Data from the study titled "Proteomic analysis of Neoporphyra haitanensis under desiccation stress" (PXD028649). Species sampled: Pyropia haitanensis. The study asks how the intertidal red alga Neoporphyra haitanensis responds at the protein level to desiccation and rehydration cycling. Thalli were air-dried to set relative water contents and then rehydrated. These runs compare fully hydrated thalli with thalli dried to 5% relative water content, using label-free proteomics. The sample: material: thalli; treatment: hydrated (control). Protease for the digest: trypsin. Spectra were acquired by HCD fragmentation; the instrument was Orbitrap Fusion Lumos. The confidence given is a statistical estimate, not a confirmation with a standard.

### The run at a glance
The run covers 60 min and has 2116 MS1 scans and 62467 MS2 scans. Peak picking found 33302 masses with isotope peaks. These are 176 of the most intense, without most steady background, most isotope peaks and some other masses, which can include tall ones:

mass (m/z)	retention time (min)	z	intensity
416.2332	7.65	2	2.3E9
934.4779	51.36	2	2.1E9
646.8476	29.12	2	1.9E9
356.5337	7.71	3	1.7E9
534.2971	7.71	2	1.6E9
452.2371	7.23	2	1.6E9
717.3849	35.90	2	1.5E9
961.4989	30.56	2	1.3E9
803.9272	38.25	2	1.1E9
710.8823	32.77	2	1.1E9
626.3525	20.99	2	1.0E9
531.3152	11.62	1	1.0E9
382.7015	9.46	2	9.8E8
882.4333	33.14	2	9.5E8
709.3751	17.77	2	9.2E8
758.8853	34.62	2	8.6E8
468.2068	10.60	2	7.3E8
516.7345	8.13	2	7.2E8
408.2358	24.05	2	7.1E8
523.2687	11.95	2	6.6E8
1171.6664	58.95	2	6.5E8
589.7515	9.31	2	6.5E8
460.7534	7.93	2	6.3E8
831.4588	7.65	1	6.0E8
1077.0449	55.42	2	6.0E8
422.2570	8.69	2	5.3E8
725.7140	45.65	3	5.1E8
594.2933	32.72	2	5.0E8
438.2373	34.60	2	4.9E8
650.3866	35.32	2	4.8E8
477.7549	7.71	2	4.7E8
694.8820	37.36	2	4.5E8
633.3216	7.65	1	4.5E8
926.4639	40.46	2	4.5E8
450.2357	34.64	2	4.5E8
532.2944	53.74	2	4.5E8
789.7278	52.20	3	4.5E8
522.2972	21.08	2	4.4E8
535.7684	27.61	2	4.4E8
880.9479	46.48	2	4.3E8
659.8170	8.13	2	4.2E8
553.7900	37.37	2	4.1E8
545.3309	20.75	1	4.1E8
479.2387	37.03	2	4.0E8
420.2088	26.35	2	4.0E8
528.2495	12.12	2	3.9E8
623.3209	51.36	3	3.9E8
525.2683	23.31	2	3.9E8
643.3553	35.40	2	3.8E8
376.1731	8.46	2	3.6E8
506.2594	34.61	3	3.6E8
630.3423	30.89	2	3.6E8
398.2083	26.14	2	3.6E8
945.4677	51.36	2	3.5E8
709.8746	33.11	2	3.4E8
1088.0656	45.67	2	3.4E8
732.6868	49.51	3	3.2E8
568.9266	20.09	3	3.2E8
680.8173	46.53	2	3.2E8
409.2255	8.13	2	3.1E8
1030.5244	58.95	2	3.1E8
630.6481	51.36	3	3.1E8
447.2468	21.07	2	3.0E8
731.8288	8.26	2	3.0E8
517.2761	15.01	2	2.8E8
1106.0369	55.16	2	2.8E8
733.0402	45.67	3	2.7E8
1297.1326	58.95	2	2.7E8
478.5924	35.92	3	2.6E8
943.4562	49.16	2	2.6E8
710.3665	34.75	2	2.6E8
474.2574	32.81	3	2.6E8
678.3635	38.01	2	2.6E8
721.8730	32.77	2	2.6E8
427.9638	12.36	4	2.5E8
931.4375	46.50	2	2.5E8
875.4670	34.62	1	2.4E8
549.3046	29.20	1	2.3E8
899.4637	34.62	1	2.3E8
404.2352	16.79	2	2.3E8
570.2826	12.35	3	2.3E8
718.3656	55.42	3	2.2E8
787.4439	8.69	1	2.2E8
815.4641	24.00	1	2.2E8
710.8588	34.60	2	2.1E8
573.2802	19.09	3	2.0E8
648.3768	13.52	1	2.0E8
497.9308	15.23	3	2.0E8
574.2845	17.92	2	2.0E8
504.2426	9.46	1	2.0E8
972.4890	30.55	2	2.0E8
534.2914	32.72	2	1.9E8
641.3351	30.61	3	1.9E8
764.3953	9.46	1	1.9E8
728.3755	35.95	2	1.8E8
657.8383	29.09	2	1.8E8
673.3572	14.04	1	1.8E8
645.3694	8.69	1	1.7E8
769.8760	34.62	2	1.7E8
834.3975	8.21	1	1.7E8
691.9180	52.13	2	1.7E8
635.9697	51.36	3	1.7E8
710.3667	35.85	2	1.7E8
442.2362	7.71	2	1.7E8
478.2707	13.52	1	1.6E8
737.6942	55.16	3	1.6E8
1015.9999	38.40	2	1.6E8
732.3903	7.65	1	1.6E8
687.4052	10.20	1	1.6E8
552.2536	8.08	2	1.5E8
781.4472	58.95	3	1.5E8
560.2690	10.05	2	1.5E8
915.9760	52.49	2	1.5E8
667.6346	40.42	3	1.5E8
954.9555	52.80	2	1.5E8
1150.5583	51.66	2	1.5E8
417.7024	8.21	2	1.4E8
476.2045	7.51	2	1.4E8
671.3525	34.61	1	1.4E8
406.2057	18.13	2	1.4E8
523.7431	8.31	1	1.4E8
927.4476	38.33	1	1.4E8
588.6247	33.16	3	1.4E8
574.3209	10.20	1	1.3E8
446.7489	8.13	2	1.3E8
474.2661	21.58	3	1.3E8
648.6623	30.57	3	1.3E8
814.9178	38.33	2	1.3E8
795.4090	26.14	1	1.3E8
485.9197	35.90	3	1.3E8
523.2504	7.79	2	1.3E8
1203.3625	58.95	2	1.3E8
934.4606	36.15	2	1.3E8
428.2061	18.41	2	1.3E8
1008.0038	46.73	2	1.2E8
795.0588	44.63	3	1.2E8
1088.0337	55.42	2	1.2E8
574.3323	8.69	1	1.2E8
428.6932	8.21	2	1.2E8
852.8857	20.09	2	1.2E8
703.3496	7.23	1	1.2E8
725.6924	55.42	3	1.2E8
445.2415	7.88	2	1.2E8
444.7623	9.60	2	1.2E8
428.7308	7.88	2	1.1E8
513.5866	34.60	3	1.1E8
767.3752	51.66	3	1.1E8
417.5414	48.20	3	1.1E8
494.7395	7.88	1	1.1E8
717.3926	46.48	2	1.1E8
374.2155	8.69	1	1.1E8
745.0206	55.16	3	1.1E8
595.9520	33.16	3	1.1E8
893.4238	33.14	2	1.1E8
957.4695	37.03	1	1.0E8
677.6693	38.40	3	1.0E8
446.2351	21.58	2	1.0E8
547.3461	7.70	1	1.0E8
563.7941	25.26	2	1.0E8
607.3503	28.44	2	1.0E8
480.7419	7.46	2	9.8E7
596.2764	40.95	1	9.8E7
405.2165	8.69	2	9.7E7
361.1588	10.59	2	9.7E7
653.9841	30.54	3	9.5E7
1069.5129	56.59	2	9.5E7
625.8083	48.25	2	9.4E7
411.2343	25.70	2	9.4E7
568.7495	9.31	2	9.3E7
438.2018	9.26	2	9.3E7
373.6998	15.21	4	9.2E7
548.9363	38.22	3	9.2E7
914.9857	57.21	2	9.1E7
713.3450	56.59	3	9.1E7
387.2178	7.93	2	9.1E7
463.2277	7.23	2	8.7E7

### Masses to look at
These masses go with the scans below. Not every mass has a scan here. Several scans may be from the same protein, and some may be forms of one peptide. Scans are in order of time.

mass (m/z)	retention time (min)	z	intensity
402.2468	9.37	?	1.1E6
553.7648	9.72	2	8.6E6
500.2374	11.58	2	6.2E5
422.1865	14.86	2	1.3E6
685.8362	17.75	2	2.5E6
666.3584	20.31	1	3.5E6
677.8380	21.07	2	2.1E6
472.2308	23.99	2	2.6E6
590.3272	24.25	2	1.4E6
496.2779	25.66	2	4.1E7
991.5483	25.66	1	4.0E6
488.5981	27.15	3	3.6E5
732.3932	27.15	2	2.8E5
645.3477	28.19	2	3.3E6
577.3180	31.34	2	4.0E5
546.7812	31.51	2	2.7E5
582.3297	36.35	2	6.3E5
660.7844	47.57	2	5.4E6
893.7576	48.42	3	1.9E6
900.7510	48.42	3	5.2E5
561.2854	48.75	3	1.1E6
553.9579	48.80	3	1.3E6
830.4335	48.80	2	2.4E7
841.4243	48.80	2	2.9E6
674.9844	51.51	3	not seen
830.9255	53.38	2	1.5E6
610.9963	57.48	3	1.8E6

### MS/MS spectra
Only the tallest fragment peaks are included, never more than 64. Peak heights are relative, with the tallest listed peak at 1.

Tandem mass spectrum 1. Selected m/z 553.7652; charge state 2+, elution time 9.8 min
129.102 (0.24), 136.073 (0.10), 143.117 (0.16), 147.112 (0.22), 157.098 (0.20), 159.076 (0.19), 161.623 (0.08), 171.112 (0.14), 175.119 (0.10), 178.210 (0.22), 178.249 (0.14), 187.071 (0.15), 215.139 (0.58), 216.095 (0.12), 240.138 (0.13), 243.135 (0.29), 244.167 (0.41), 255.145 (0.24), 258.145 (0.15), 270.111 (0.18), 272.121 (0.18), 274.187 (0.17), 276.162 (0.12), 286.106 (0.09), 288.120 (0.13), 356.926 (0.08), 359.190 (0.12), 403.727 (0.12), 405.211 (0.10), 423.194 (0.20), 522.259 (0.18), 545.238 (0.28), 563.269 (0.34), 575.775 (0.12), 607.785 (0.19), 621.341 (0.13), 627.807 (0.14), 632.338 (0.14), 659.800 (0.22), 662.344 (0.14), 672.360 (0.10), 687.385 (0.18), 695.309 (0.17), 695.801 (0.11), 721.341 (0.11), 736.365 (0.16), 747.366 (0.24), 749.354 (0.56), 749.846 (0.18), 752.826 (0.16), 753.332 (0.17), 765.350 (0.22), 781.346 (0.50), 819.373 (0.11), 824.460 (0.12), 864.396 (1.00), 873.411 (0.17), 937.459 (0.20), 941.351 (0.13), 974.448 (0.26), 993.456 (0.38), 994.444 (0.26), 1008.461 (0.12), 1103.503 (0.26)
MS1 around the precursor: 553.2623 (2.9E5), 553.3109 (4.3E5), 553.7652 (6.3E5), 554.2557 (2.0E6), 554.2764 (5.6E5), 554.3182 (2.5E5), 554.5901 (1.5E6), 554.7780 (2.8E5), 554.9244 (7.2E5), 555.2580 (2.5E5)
Peptide candidates:
- LEDSVSEEAK - 98%
Labelled peaks: y1 = 147.112, y5 = 563.269, y6 = 662.344, y7 = 749.354, y8 = 864.396, y9 = 993.456, b2 = 243.135, y1-H2O = 129.102, a2 = 215.139

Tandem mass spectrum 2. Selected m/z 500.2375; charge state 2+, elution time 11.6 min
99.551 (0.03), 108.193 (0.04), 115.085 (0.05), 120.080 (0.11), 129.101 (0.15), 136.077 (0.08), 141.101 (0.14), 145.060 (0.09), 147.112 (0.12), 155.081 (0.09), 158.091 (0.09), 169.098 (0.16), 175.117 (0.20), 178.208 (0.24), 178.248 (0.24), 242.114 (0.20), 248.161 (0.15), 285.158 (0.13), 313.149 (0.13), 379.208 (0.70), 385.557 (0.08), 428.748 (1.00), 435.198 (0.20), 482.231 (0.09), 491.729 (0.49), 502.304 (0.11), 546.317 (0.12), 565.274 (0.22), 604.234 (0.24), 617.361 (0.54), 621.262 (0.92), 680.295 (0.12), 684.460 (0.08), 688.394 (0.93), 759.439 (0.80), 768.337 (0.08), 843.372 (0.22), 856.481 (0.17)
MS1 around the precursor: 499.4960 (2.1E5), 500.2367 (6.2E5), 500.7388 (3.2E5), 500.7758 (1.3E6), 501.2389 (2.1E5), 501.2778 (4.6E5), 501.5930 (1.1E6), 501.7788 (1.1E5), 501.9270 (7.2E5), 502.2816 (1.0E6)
Peptide candidates:
- RYDADFGR - 99%
Labelled peaks: y1 = 175.117, y3 = 379.208, y5 = 565.274, y6 = 680.295, y7 = 843.372, b3 = 435.198, b5 = 621.262, b6 = 768.337, y1-NH3 = 158.091, b5-NH3 = 604.234, parent-NH3^2 = 491.729, Imm-F = 120.080, Imm-Y = 136.077

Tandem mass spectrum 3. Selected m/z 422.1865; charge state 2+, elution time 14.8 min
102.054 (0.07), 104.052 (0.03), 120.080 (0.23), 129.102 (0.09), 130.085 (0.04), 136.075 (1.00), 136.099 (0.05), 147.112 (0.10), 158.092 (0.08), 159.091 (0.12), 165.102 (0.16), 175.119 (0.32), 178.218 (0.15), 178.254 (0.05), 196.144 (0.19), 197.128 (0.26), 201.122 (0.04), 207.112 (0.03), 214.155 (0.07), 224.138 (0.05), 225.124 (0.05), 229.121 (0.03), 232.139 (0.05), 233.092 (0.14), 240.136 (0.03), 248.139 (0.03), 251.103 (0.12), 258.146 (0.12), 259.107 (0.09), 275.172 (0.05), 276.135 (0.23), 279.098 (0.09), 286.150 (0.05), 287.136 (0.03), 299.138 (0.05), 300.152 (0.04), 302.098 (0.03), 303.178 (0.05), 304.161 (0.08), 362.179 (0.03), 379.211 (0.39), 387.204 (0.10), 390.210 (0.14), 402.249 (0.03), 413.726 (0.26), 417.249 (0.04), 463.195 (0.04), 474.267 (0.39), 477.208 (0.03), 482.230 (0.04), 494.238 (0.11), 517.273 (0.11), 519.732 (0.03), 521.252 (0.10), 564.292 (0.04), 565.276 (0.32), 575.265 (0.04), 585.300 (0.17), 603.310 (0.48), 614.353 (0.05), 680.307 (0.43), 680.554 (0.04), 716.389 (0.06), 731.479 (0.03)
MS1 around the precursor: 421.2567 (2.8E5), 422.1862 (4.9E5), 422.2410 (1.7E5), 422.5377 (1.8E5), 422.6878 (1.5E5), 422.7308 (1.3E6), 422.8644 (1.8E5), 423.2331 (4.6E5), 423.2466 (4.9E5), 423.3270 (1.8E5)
Relative to scan 2, the neutral mass is about 156.10 Da lighter. Shared peaks include scan 2's y1, y3, y5 and y6. Moved by the same mass: scan 2's b3 to 279.098 (b2 here).
Peptide candidates:
- YDADFGR - 99%
Labelled peaks: y1 = 175.119, y2 = 232.139, y3 = 379.211, y4 = 494.238, y5 = 565.276, y6 = 680.307, b2 = 279.098, y1-NH3 = 158.092, y3-NH3 = 362.179, y4-NH3 = 477.208, a2 = 251.103, int DAD = 302.098, Imm-F = 120.080, Imm-Y = 136.075

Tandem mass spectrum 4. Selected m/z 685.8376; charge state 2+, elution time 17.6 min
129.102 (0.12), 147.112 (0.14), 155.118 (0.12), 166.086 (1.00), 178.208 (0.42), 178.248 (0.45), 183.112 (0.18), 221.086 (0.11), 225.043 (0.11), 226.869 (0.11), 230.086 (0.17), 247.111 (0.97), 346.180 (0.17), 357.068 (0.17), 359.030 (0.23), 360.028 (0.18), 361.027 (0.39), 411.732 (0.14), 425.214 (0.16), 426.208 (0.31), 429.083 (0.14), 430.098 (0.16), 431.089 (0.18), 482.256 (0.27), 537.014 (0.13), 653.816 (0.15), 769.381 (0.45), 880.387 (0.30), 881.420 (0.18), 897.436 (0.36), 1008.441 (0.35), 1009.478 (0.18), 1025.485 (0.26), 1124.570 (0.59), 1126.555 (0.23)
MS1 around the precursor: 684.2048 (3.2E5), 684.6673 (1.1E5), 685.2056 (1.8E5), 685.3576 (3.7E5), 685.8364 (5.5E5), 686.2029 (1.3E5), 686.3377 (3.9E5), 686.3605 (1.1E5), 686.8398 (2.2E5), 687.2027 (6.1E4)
Peptide candidates:
- VM[Oxidation]VQQSAESFTK - 99%
Labelled peaks: y1 = 147.112, y4 = 482.256, y7 = 769.381, y8 = 897.436, y9 = 1025.485, y10 = 1124.570, b2 = 247.111, b3 = 346.180, y1-H2O = 129.102, y8-NH3 = 880.387, b2-CH4SO = 183.112

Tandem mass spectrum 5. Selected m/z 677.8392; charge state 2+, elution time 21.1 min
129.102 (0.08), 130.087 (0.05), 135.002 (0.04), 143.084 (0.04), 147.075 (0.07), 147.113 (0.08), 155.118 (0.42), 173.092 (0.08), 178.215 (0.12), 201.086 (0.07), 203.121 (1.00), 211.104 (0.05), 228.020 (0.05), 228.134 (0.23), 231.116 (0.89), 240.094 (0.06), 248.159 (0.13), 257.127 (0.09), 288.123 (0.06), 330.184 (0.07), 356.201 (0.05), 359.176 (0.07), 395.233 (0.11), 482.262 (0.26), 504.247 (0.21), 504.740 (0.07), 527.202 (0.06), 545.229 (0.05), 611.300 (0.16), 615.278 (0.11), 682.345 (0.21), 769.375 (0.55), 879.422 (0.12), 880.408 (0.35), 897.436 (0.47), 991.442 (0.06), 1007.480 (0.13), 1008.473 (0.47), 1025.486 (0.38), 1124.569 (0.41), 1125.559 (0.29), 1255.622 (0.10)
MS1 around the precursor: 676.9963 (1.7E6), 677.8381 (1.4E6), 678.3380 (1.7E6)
Relative to scan 4, the neutral mass is about 16.00 Da lighter. The peaks in common include that scan's y1, y4, y7, y8, y9 and y10. Shifted by that mass: scan 4's b2 to 231.116, b3 to 330.184.
Peptide candidates:
- VMVQQSAESFTK - 99%
Labelled peaks: y1 = 147.113, y2 = 248.159, y3 = 395.233, y4 = 482.262, y5 = 611.300, y6 = 682.345, y7 = 769.375, y8 = 897.436, y9 = 1025.486, y10 = 1124.569, y11 = 1255.622, b2 = 231.116, b3 = 330.184, y1-H2O = 129.102, y1-NH3 = 130.087, y8-H2O = 879.422, y8-NH3 = 880.408, y9-H2O = 1007.480, y9-NH3 = 1008.473, y9-H2O^2 = 504.247, y9-NH3^2 = 504.740, a2 = 203.121, int AE-CO = 173.092, int AE = 201.086, int VQ = 228.134, int QQ = 257.127, int MVQ = 359.176

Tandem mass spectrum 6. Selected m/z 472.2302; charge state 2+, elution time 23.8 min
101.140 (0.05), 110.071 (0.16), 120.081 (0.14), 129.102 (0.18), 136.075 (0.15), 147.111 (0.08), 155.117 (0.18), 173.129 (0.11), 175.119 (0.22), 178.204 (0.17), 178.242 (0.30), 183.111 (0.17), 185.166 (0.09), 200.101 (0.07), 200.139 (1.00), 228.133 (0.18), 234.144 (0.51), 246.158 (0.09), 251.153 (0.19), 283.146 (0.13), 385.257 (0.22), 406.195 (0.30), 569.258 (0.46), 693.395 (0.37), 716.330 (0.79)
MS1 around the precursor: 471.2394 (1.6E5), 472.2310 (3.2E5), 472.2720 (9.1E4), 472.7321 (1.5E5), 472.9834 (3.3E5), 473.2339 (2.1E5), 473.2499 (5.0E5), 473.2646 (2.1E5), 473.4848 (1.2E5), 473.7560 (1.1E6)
Peptide candidates:
- NLFYGDSK - 99%
Labelled peaks: y1 = 147.111, y2 = 234.144, y4 = 406.195, y5 = 569.258, y6 = 716.330, b2 = 228.133, y1-H2O = 129.102, a2 = 200.139, Imm-F = 120.081, Imm-Y = 136.075

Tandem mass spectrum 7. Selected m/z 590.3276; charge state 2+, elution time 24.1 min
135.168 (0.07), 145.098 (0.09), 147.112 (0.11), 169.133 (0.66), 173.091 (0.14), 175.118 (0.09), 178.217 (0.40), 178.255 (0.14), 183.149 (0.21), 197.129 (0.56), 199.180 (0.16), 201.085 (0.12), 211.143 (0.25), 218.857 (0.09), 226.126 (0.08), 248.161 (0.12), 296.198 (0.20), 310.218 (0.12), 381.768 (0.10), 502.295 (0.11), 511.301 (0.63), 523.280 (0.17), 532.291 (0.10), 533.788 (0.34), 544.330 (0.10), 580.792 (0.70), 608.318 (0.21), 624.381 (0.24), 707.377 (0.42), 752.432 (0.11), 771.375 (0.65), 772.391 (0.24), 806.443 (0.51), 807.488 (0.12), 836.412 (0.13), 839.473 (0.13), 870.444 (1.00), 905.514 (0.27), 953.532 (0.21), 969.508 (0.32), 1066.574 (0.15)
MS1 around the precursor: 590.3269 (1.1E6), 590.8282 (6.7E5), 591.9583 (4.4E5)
Peptide candidates:
- IPVVYAM[Oxidation]AATK - 99%
Labelled peaks: y1 = 147.112, y2 = 248.161, y6 = 608.318, y7 = 771.375, y8 = 870.444, y9 = 969.508, y10 = 1066.574, y10^2 = 533.788, b2 = 211.143, b3 = 310.218, y7-CH4SO = 707.377, y8-CH4SO = 806.443, y9-CH4SO = 905.514, b7-H2O = 772.391, a2 = 183.149, int PVV = 296.198

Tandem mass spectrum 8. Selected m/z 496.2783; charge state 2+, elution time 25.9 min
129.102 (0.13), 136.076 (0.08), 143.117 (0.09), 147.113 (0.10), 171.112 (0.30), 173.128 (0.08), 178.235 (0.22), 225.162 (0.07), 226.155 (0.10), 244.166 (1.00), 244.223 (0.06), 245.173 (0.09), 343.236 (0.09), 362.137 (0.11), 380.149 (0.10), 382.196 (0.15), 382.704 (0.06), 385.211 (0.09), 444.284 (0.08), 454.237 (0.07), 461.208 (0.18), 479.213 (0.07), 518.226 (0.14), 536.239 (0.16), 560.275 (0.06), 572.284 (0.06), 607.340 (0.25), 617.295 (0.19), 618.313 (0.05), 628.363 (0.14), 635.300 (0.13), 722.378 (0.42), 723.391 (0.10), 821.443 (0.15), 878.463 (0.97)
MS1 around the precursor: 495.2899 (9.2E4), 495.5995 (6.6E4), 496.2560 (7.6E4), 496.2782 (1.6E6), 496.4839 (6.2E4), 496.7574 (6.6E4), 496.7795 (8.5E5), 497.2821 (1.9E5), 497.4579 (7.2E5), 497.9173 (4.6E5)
Peptide candidates:
- IGVDYTVPK - 99%
Labelled peaks: y1 = 147.113, y2 = 244.166, y3 = 343.236, y4 = 444.284, y5 = 607.340, y6 = 722.378, y7 = 821.443, y8 = 878.463, b2 = 171.112, b4 = 385.211, y1-H2O = 129.102, y2-H2O = 226.155, a2 = 143.117, int DYT-H2O = 362.137, int DYT = 380.149, int VDYT = 479.213, Imm-Y = 136.076

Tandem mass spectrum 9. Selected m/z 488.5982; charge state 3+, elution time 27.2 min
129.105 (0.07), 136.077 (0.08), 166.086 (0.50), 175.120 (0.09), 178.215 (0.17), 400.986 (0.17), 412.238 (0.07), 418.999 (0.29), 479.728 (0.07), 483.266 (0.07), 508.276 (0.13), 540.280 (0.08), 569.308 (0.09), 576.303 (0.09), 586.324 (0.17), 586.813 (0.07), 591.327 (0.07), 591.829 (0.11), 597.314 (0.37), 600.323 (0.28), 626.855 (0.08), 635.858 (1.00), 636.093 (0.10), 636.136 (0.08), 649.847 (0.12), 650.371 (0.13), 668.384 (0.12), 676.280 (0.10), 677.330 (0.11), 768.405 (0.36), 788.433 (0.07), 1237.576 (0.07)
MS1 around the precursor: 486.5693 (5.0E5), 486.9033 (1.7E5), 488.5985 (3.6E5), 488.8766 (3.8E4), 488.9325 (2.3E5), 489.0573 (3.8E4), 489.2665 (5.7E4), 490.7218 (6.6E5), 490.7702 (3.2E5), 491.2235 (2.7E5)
Peptide candidates:
- RPSAAGGVYRPSVF - 99%
Labelled peaks: y1 = 166.086, y6 = 768.405, b4 = 412.238, b5 = 483.266, b6 = 540.280, b7 = 597.314, b10^2 = 508.276, b12^2 = 600.323, b13^2 = 649.847, Imm-Y = 136.077

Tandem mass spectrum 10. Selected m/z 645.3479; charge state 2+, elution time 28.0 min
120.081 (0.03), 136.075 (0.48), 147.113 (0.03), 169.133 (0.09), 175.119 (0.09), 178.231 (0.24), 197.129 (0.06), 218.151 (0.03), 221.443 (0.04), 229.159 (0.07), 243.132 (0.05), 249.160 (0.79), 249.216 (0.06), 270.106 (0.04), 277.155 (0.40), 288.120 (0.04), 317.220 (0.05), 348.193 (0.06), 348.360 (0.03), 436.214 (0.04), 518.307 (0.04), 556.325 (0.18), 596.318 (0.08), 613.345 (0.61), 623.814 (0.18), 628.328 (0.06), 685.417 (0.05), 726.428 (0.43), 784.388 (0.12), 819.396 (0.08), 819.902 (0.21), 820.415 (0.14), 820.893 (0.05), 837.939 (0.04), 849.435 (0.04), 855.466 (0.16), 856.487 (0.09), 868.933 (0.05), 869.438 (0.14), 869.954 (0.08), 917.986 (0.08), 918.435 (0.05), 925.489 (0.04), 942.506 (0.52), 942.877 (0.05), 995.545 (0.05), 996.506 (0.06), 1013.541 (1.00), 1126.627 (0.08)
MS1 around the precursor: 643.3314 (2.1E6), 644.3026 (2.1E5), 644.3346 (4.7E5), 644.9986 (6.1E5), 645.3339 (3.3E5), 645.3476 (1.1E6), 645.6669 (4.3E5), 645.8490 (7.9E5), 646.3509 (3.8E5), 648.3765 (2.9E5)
Peptide candidates:
- YLASELGPQGVR - 99%
Labelled peaks: y1 = 175.119, y5 = 556.325, y6 = 613.345, y7 = 726.428, y8 = 855.466, y9 = 942.506, y10 = 1013.541, y11 = 1126.627, b2 = 277.155, b3 = 348.193, y6-NH3 = 596.318, y9-NH3 = 925.489, y10-NH3 = 996.506, a2 = 249.160, int EL = 243.132, int ASE = 288.120, Imm-Y = 136.075

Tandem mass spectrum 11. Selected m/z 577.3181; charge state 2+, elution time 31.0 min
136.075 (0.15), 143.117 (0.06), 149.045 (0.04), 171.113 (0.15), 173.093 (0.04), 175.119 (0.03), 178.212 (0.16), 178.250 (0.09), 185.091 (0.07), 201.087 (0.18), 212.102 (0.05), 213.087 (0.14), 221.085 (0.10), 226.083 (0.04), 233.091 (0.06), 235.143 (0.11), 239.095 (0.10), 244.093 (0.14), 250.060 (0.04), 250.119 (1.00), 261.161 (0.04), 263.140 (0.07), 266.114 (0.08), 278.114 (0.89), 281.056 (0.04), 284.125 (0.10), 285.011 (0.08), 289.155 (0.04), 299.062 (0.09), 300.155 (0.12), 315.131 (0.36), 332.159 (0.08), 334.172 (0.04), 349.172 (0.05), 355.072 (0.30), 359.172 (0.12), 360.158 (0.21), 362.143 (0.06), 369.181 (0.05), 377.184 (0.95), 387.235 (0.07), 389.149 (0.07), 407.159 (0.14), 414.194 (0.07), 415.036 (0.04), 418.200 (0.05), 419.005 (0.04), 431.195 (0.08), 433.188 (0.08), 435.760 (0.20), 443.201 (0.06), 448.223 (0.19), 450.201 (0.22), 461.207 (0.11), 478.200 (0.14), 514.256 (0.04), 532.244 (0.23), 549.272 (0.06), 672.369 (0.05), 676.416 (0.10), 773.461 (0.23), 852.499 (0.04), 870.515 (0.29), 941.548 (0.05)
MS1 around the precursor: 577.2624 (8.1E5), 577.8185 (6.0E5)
Peptide candidates:
- DPAPPPVGYLK - 90%
Labelled peaks: y6 = 676.416, y7 = 773.461, y7^2 = 387.235, y8 = 870.515, y8^2 = 435.760, y9 = 941.548, b2 = 213.087, b3 = 284.125, b3-H2O = 266.114, a2 = 185.091, Imm-Y = 136.075

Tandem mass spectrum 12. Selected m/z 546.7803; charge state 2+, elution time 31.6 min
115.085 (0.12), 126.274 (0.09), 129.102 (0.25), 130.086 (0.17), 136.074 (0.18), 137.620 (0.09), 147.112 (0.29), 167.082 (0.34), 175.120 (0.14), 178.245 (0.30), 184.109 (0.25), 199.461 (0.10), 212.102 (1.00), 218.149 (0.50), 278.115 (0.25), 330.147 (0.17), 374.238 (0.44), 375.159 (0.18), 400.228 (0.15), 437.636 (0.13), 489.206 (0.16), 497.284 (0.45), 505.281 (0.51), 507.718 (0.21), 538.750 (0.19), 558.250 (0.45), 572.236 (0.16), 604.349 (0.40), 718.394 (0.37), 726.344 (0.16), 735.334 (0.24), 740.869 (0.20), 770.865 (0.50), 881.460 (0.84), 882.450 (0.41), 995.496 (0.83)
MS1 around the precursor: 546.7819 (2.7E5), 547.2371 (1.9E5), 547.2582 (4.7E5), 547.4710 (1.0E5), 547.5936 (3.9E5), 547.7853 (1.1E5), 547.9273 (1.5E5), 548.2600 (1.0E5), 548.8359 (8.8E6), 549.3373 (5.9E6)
Peptide candidates:
- PNYNVMGVAK - 99%
Labelled peaks: y1 = 147.112, y2 = 218.149, y4 = 374.238, y5 = 505.281, y6 = 604.349, y7 = 718.394, y8 = 881.460, y9 = 995.496, b2 = 212.102, b4 = 489.206, y1-H2O = 129.102, y1-NH3 = 130.086, a2 = 184.109, int NY = 278.115, Imm-Y = 136.074

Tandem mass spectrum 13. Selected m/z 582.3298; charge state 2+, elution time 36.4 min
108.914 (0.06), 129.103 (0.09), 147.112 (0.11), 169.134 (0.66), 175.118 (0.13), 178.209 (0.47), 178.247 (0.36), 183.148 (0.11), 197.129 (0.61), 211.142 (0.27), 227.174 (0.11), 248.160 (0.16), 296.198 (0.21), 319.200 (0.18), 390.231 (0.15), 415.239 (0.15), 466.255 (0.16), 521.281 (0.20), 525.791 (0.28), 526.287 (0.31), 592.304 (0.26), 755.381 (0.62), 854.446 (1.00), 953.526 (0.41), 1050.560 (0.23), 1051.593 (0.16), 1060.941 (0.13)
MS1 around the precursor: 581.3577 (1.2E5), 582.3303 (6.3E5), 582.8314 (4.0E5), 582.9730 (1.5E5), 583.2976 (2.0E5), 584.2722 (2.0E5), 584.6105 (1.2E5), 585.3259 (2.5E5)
Compared with scan 7, the neutral mass is about 16.00 Da lighter. The peaks in common include scan 7's b2, y1 and y2. Shifted by that mass, divided by the ion's charge: that scan's y7 to 755.381, y8 to 854.446, y9 to 953.526, y10 to 1050.560, y10^2 to 525.791.
Peptide candidates:
- IPVVYAMAATK - 99%
Labelled peaks: y1 = 147.112, y2 = 248.160, y3 = 319.200, y4 = 390.231, y5 = 521.281, y6 = 592.304, y7 = 755.381, y8 = 854.446, y9 = 953.526, y10 = 1050.560, y10^2 = 525.791, b2 = 211.142, y1-H2O = 129.103, a2 = 183.148, int PV-CO = 169.134, int PV = 197.129, int PVV = 296.198

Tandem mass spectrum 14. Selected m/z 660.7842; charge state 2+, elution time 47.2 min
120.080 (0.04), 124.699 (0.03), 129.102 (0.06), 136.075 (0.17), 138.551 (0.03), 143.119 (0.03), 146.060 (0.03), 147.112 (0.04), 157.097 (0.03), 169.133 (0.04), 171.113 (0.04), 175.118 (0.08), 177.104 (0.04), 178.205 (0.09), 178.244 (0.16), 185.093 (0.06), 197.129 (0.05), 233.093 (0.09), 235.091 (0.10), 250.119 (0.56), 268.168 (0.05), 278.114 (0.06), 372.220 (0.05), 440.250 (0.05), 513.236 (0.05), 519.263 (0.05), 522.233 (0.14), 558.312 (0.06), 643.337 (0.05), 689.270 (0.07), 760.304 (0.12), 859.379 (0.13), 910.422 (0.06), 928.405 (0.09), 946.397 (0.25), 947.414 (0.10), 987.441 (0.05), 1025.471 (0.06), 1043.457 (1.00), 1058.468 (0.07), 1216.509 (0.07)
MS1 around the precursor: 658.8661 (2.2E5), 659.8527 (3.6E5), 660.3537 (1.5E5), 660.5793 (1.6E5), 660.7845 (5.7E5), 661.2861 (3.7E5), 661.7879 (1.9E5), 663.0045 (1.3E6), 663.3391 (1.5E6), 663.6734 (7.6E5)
Peptide candidates:
- NYPSVAMAMVTD with a sodium ion in place of a proton (+21.982 Da); the site is not settled - 40%
Labelled peaks: y6 = 689.270, y7 = 760.304, y8 = 859.379, y9 = 946.397, y10 = 1043.457, b2 = 278.114, y9-H2O = 928.405, b9-H2O = 947.414, a2 = 250.119, int VA-CO = 143.119, int PS-CO = 157.097, int VA = 171.113, int PS = 185.093, Imm-Y = 136.075

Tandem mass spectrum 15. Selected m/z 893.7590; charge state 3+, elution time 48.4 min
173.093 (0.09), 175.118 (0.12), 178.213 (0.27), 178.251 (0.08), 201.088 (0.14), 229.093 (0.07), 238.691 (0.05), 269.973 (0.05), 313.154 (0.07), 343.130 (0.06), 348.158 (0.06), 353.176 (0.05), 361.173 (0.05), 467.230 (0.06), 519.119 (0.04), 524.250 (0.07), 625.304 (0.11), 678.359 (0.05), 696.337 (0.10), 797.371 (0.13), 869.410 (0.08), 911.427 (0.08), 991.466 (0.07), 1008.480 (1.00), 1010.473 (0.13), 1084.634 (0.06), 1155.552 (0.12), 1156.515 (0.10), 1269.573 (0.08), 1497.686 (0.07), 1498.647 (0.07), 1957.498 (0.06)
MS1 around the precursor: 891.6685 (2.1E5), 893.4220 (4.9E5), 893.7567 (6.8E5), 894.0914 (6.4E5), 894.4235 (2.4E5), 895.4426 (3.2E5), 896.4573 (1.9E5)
Peptide candidates:
- AEFFGTSGAITVNNNFPNTATYADR isolated at M+1 - 99%
Labelled peaks: y1 = 175.118, y4 = 524.250, y5 = 625.304, y5^2 = 313.154, y6 = 696.337, y8 = 911.427, y9 = 1008.480, y10 = 1155.552, y13 = 1497.686, b2 = 201.088, b3 = 348.158, a2 = 173.093, int NN = 229.093

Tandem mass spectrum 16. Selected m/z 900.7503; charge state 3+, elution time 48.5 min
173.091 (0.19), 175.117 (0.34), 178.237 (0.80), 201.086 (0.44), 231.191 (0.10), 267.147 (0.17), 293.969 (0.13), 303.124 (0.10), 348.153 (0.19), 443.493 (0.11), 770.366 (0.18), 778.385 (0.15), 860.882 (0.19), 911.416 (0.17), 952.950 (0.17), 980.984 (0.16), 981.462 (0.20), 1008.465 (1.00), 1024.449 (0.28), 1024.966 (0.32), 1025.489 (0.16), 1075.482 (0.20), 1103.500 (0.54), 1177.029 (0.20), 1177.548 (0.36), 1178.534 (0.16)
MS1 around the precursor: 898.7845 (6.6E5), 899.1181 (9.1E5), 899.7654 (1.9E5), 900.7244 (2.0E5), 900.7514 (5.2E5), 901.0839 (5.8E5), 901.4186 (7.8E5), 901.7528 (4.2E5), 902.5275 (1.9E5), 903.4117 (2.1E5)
Peptide candidates: unidentified

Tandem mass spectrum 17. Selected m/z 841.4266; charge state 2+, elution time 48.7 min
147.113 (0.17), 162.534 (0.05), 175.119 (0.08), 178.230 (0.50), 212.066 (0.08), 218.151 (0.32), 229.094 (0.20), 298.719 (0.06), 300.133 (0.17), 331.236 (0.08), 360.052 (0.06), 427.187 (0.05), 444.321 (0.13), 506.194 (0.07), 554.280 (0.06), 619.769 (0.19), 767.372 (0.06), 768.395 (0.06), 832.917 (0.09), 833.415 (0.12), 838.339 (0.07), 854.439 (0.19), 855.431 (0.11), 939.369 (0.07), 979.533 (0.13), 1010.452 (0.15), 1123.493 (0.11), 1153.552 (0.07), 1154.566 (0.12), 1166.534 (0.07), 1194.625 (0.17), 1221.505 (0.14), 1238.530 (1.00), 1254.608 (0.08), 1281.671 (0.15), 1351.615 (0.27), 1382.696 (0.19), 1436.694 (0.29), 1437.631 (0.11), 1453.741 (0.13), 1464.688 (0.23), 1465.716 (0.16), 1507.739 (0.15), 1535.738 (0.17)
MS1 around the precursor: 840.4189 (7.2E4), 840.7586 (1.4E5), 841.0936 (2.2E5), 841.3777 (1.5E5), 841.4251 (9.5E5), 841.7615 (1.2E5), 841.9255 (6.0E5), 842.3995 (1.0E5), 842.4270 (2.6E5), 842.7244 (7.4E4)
Peptide candidates:
- NNATSSQGVLEDILAK, carrying a sodium ion in place of a proton (+21.982 Da) at an undetermined site - 90%
Labelled peaks: y1 = 147.113, y2 = 218.151, y3 = 331.236, y4 = 444.321, y9 = 979.533, y11 = 1194.625, y12 = 1281.671, y13 = 1382.696, y14 = 1453.741, b2 = 229.094, b3 = 300.133, b11 = 1123.493, b12 = 1238.530, b13 = 1351.615, b14 = 1464.688, b15 = 1535.738, b2-NH3 = 212.066, b12-NH3 = 1221.505, a14 = 1436.694, a15 = 1507.739, parent-NH3^2 = 832.917, parent-NH3^2 isotope = 833.415

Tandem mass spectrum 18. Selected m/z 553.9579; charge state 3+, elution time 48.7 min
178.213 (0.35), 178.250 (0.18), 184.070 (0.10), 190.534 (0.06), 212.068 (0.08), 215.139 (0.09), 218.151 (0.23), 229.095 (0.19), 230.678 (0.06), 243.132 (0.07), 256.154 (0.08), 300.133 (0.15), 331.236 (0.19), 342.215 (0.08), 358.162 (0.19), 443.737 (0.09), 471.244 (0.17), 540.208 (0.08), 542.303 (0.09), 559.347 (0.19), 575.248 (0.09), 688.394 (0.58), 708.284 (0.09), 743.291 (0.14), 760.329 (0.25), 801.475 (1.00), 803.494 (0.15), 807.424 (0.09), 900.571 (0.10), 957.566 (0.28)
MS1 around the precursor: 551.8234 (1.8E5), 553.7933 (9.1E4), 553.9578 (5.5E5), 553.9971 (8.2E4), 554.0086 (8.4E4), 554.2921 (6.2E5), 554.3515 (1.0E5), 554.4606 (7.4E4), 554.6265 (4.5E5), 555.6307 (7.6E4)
Compared with scan 17, the neutral mass is about 21.99 Da lighter. The peaks in common include that scan's b2, b3, y2 and y3. Shifted by that mass: scan 17's y9 to 957.566.
Peptide candidates:
- NNATSSQGVLEDILAK - 99%
Labelled peaks: y2 = 218.151, y3 = 331.236, y5 = 559.347, y6 = 688.394, y7 = 801.475, y9 = 957.566, b2 = 229.095, b3 = 300.133, b6 = 575.248, b8 = 760.329, b2-NH3 = 212.068, b8-NH3 = 743.291, int LED = 358.162, int LEDI = 471.244

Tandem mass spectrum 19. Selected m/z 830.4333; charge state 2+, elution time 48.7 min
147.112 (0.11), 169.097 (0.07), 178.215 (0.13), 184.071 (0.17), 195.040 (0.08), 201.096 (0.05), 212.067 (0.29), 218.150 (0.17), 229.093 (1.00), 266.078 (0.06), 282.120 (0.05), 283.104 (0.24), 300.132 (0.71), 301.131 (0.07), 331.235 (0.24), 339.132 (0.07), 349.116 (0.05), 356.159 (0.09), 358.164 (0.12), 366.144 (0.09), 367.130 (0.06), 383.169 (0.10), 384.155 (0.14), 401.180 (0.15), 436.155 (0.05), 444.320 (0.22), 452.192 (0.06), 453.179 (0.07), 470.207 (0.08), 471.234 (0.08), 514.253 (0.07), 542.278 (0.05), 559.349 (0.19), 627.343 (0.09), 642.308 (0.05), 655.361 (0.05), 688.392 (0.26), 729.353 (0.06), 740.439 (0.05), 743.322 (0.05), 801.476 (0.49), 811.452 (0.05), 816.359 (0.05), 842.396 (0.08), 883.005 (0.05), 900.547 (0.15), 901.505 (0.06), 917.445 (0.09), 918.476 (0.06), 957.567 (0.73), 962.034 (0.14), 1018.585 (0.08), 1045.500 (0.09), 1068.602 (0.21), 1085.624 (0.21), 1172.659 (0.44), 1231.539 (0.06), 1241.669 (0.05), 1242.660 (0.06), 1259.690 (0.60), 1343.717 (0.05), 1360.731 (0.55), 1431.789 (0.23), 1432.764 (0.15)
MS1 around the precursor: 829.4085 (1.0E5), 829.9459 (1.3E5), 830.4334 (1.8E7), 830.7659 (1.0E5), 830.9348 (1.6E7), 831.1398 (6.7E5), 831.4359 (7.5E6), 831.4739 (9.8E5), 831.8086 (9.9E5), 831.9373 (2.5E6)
Same neutral mass as scan 18, in a different charge state and at about the same time. The peaks in common include scan 18's b2, b3, y2, y3, y5, y6, y7 and y9.
Peptide candidates:
- NNATSSQGVLEDILAK - 99%
Labelled peaks: y1 = 147.112, y2 = 218.150, y3 = 331.235, y4 = 444.320, y5 = 559.349, y6 = 688.392, y7 = 801.476, y8 = 900.547, y9 = 957.567, y10 = 1085.624, y11 = 1172.659, y12 = 1259.690, y13 = 1360.731, y14 = 1431.789, b2 = 229.093, b3 = 300.132, b4 = 401.180, y10-NH3 = 1068.602, y12-H2O = 1241.669, y12-NH3 = 1242.660, y13-NH3 = 1343.717, b2-NH3 = 212.067, b3-H2O = 282.120, b3-NH3 = 283.104, b4-H2O = 383.169, b4-NH3 = 384.155, b5-H2O = 470.207, a2 = 201.096, int LED = 358.164

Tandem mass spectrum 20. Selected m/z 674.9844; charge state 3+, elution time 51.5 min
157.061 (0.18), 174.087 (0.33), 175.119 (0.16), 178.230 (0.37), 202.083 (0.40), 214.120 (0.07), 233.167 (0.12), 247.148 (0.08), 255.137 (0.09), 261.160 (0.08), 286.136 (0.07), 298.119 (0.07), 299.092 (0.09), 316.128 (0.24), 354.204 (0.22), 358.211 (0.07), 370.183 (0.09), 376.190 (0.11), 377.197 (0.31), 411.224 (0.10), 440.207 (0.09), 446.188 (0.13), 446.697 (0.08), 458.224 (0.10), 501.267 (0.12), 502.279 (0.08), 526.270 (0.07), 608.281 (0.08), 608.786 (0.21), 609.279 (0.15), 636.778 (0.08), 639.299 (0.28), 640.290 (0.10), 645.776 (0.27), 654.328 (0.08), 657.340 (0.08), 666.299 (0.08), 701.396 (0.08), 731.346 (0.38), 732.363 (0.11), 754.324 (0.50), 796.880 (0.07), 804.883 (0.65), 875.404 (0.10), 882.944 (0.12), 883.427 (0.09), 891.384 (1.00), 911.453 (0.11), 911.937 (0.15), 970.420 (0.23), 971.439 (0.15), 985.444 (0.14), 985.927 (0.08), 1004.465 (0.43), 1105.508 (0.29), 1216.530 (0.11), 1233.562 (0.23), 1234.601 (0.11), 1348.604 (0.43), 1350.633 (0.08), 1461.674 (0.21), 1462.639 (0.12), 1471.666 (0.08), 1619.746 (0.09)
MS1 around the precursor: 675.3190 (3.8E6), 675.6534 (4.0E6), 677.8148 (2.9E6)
Peptide candidates:
- NSGGVFLDQTIHDFDMAR - 99%
Labelled peaks: y1 = 175.119, y3 = 377.197, y5 = 639.299, y6 = 754.324, y7 = 891.384, y7^2 = 446.188, y8 = 1004.465, y9 = 1105.508, y10 = 1233.562, y11 = 1348.604, y12 = 1461.674, y12^2 = 731.346, y13^2 = 804.883, b2 = 202.083, b4 = 316.128, y10-NH3 = 1216.530, y10-H2O^2 = 608.281, y10-NH3^2 = 608.786, y11-NH3^2 = 666.299, b4-H2O = 298.119, b7-H2O = 657.340, a2 = 174.087, int GGV = 214.120, int FL-CO = 233.167, int FL = 261.160, int FLD = 376.190, int LDQT = 458.224

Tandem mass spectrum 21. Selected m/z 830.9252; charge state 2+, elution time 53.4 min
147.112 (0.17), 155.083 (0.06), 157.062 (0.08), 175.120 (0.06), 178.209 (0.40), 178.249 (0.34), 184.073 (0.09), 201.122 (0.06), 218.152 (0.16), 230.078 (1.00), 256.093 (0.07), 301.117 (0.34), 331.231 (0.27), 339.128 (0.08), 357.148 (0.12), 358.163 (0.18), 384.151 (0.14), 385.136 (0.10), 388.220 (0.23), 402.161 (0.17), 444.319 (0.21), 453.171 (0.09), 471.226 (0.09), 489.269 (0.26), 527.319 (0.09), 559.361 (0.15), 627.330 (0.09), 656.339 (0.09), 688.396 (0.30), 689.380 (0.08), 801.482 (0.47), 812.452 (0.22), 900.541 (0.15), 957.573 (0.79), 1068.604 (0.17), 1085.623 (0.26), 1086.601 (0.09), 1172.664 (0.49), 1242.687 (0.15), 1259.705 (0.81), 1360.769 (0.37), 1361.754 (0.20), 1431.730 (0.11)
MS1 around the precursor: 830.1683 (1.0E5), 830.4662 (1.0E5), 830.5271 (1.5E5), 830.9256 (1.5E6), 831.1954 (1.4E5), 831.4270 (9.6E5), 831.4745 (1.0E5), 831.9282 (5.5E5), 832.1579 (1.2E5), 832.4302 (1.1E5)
Against scan 19, the neutral mass is about 0.98 Da heavier. The peaks in common include that scan's y4, y6, y7, y8, y9, y10, y11 and y12. Moved by the same mass: that scan's b2 to 230.078, b3 to 301.117, b4 to 402.161.
Peptide candidates:
- NN[Deamidated]ATSSQGVLEDILAK - 75%
- N[Deamidated]NATSSQGVLEDILAK - 25%
The site of the modification is ambiguous.
Labelled peaks (top candidate): y1 = 147.112, y2 = 218.152, y3 = 331.231, y4 = 444.319, y6 = 688.396, y7 = 801.482, y8 = 900.541, y9 = 957.573, y10 = 1085.623, y11 = 1172.664, y12 = 1259.705, b2 = 230.078, b3 = 301.117, b4 = 402.161, y2-NH3 = 201.122, y10-NH3 = 1068.604, y12-NH3 = 1242.687, b4-H2O = 384.151, b4-NH3 = 385.136, int LED = 358.163

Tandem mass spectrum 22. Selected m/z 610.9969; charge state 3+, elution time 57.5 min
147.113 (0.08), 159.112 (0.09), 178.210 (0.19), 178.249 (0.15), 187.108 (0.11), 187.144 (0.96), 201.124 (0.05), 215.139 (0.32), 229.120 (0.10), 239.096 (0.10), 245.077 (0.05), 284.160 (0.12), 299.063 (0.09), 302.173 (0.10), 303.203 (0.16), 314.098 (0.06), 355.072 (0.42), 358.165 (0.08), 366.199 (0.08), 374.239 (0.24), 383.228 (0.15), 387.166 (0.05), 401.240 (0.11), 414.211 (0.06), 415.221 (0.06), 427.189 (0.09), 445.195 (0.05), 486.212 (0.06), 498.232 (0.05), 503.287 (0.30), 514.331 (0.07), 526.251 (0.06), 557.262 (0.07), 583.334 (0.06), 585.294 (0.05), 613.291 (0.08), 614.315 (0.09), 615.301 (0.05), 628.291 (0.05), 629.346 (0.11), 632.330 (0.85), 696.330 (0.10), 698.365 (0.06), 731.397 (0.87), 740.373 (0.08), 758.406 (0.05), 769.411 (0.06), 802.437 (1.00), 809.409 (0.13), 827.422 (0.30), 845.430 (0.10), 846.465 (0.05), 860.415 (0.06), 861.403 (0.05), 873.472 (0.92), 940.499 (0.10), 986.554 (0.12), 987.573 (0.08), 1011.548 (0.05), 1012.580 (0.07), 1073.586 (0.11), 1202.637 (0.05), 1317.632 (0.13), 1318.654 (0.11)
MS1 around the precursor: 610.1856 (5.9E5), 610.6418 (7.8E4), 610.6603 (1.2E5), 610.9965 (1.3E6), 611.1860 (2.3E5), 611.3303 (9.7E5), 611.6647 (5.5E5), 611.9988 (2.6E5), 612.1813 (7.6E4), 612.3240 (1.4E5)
Peptide candidates: not identified

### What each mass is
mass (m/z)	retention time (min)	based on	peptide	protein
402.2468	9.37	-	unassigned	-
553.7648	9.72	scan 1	LEDSVSEEAK	Uncharacterized protein (A0ACC3BPD0)
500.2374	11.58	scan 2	RYDADFGR	Uncharacterized protein (A0ACC3BPD0)
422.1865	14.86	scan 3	YDADFGR	Uncharacterized protein (A0ACC3BPD0)
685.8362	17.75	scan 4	VM[Oxidation]VQQSAESFTK	Uncharacterized protein (A0ACC3BPD0)
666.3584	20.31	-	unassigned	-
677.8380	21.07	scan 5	VMVQQSAESFTK	Uncharacterized protein (A0ACC3BPD0)
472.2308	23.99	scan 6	NLFYGDSK	Uncharacterized protein (A0ACC3BPD0)
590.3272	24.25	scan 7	IPVVYAM[Oxidation]AATK	Uncharacterized protein (A0ACC3BPD0)
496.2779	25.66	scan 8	IGVDYTVPK	Uncharacterized protein (A0ACC3C6E2)
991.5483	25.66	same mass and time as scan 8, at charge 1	IGVDYTVPK	Uncharacterized protein (A0ACC3C6E2)
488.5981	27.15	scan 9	RPSAAGGVYRPSVF	Uncharacterized protein (A0ACC3C6E2)
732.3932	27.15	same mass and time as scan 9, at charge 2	RPSAAGGVYRPSVF	Uncharacterized protein (A0ACC3C6E2)
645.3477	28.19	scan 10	YLASELGPQGVR	Uncharacterized protein (A0ACC3BRK1)
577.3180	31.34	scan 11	DPAPPPVGYLK	Uncharacterized protein (A0ACC3BPD0)
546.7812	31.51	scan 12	PNYNVMGVAK	Uncharacterized protein (A0ACC3BRK1)
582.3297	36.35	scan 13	IPVVYAMAATK	Uncharacterized protein (A0ACC3BPD0)
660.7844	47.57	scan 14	NYPSVAMAMVTD and a sodium ion in place of a proton (+21.982 Da), position not fixed by the fragments (only a guess)	Uncharacterized protein (A0ACC3C6E2), if the peptide is right
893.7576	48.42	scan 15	AEFFGTSGAITVNNNFPNTATYADR isolated at M+1	Uncharacterized protein (A0ACC3BPD0)
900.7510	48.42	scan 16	unassigned	-
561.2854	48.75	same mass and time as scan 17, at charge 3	NNATSSQGVLEDILAK plus a sodium ion in place of a proton (+21.982 Da), site not determined	Uncharacterized protein (A0ACC3BW14)
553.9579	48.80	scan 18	NNATSSQGVLEDILAK	Uncharacterized protein (A0ACC3BW14)
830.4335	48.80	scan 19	NNATSSQGVLEDILAK	Uncharacterized protein (A0ACC3BW14)
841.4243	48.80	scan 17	NNATSSQGVLEDILAK + a sodium ion in place of a proton (+21.982 Da) (site open)	Uncharacterized protein (A0ACC3BW14)
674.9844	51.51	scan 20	NSGGVFLDQTIHDFDMAR	Uncharacterized protein (A0ACC3BPD0)
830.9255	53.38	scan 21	NN[Deamidated]ATSSQGVLEDILAK (site uncertain)	Uncharacterized protein (A0ACC3BW14)
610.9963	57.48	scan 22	unassigned	-

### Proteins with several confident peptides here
- Scans 1, 2, 3, 4, 5, 6, 7, 11, 13, 15 and 20: 9 peptides of Uncharacterized protein (I4F81_002438, A0ACC3BPD0, Pyropia yezoensis). These scans cover residues 28-35, 39-50, 58-67, 191-198, 220-248, 306-330 and 376-386 of its 404 residues.
- Scans 8 and 9: 2 peptides of Uncharacterized protein (I4F81_008086, A0ACC3C6E2, Pyropia yezoensis). These scans cover residues 57-65 and 236-249 of its 321 residues. Scan 14 may belong here too.
- Scans 10 and 12: 2 peptides of Uncharacterized protein (I4F81_002949, A0ACC3BRK1, Pyropia yezoensis). These scans cover residues 226-235 and 244-255 of its 333 residues.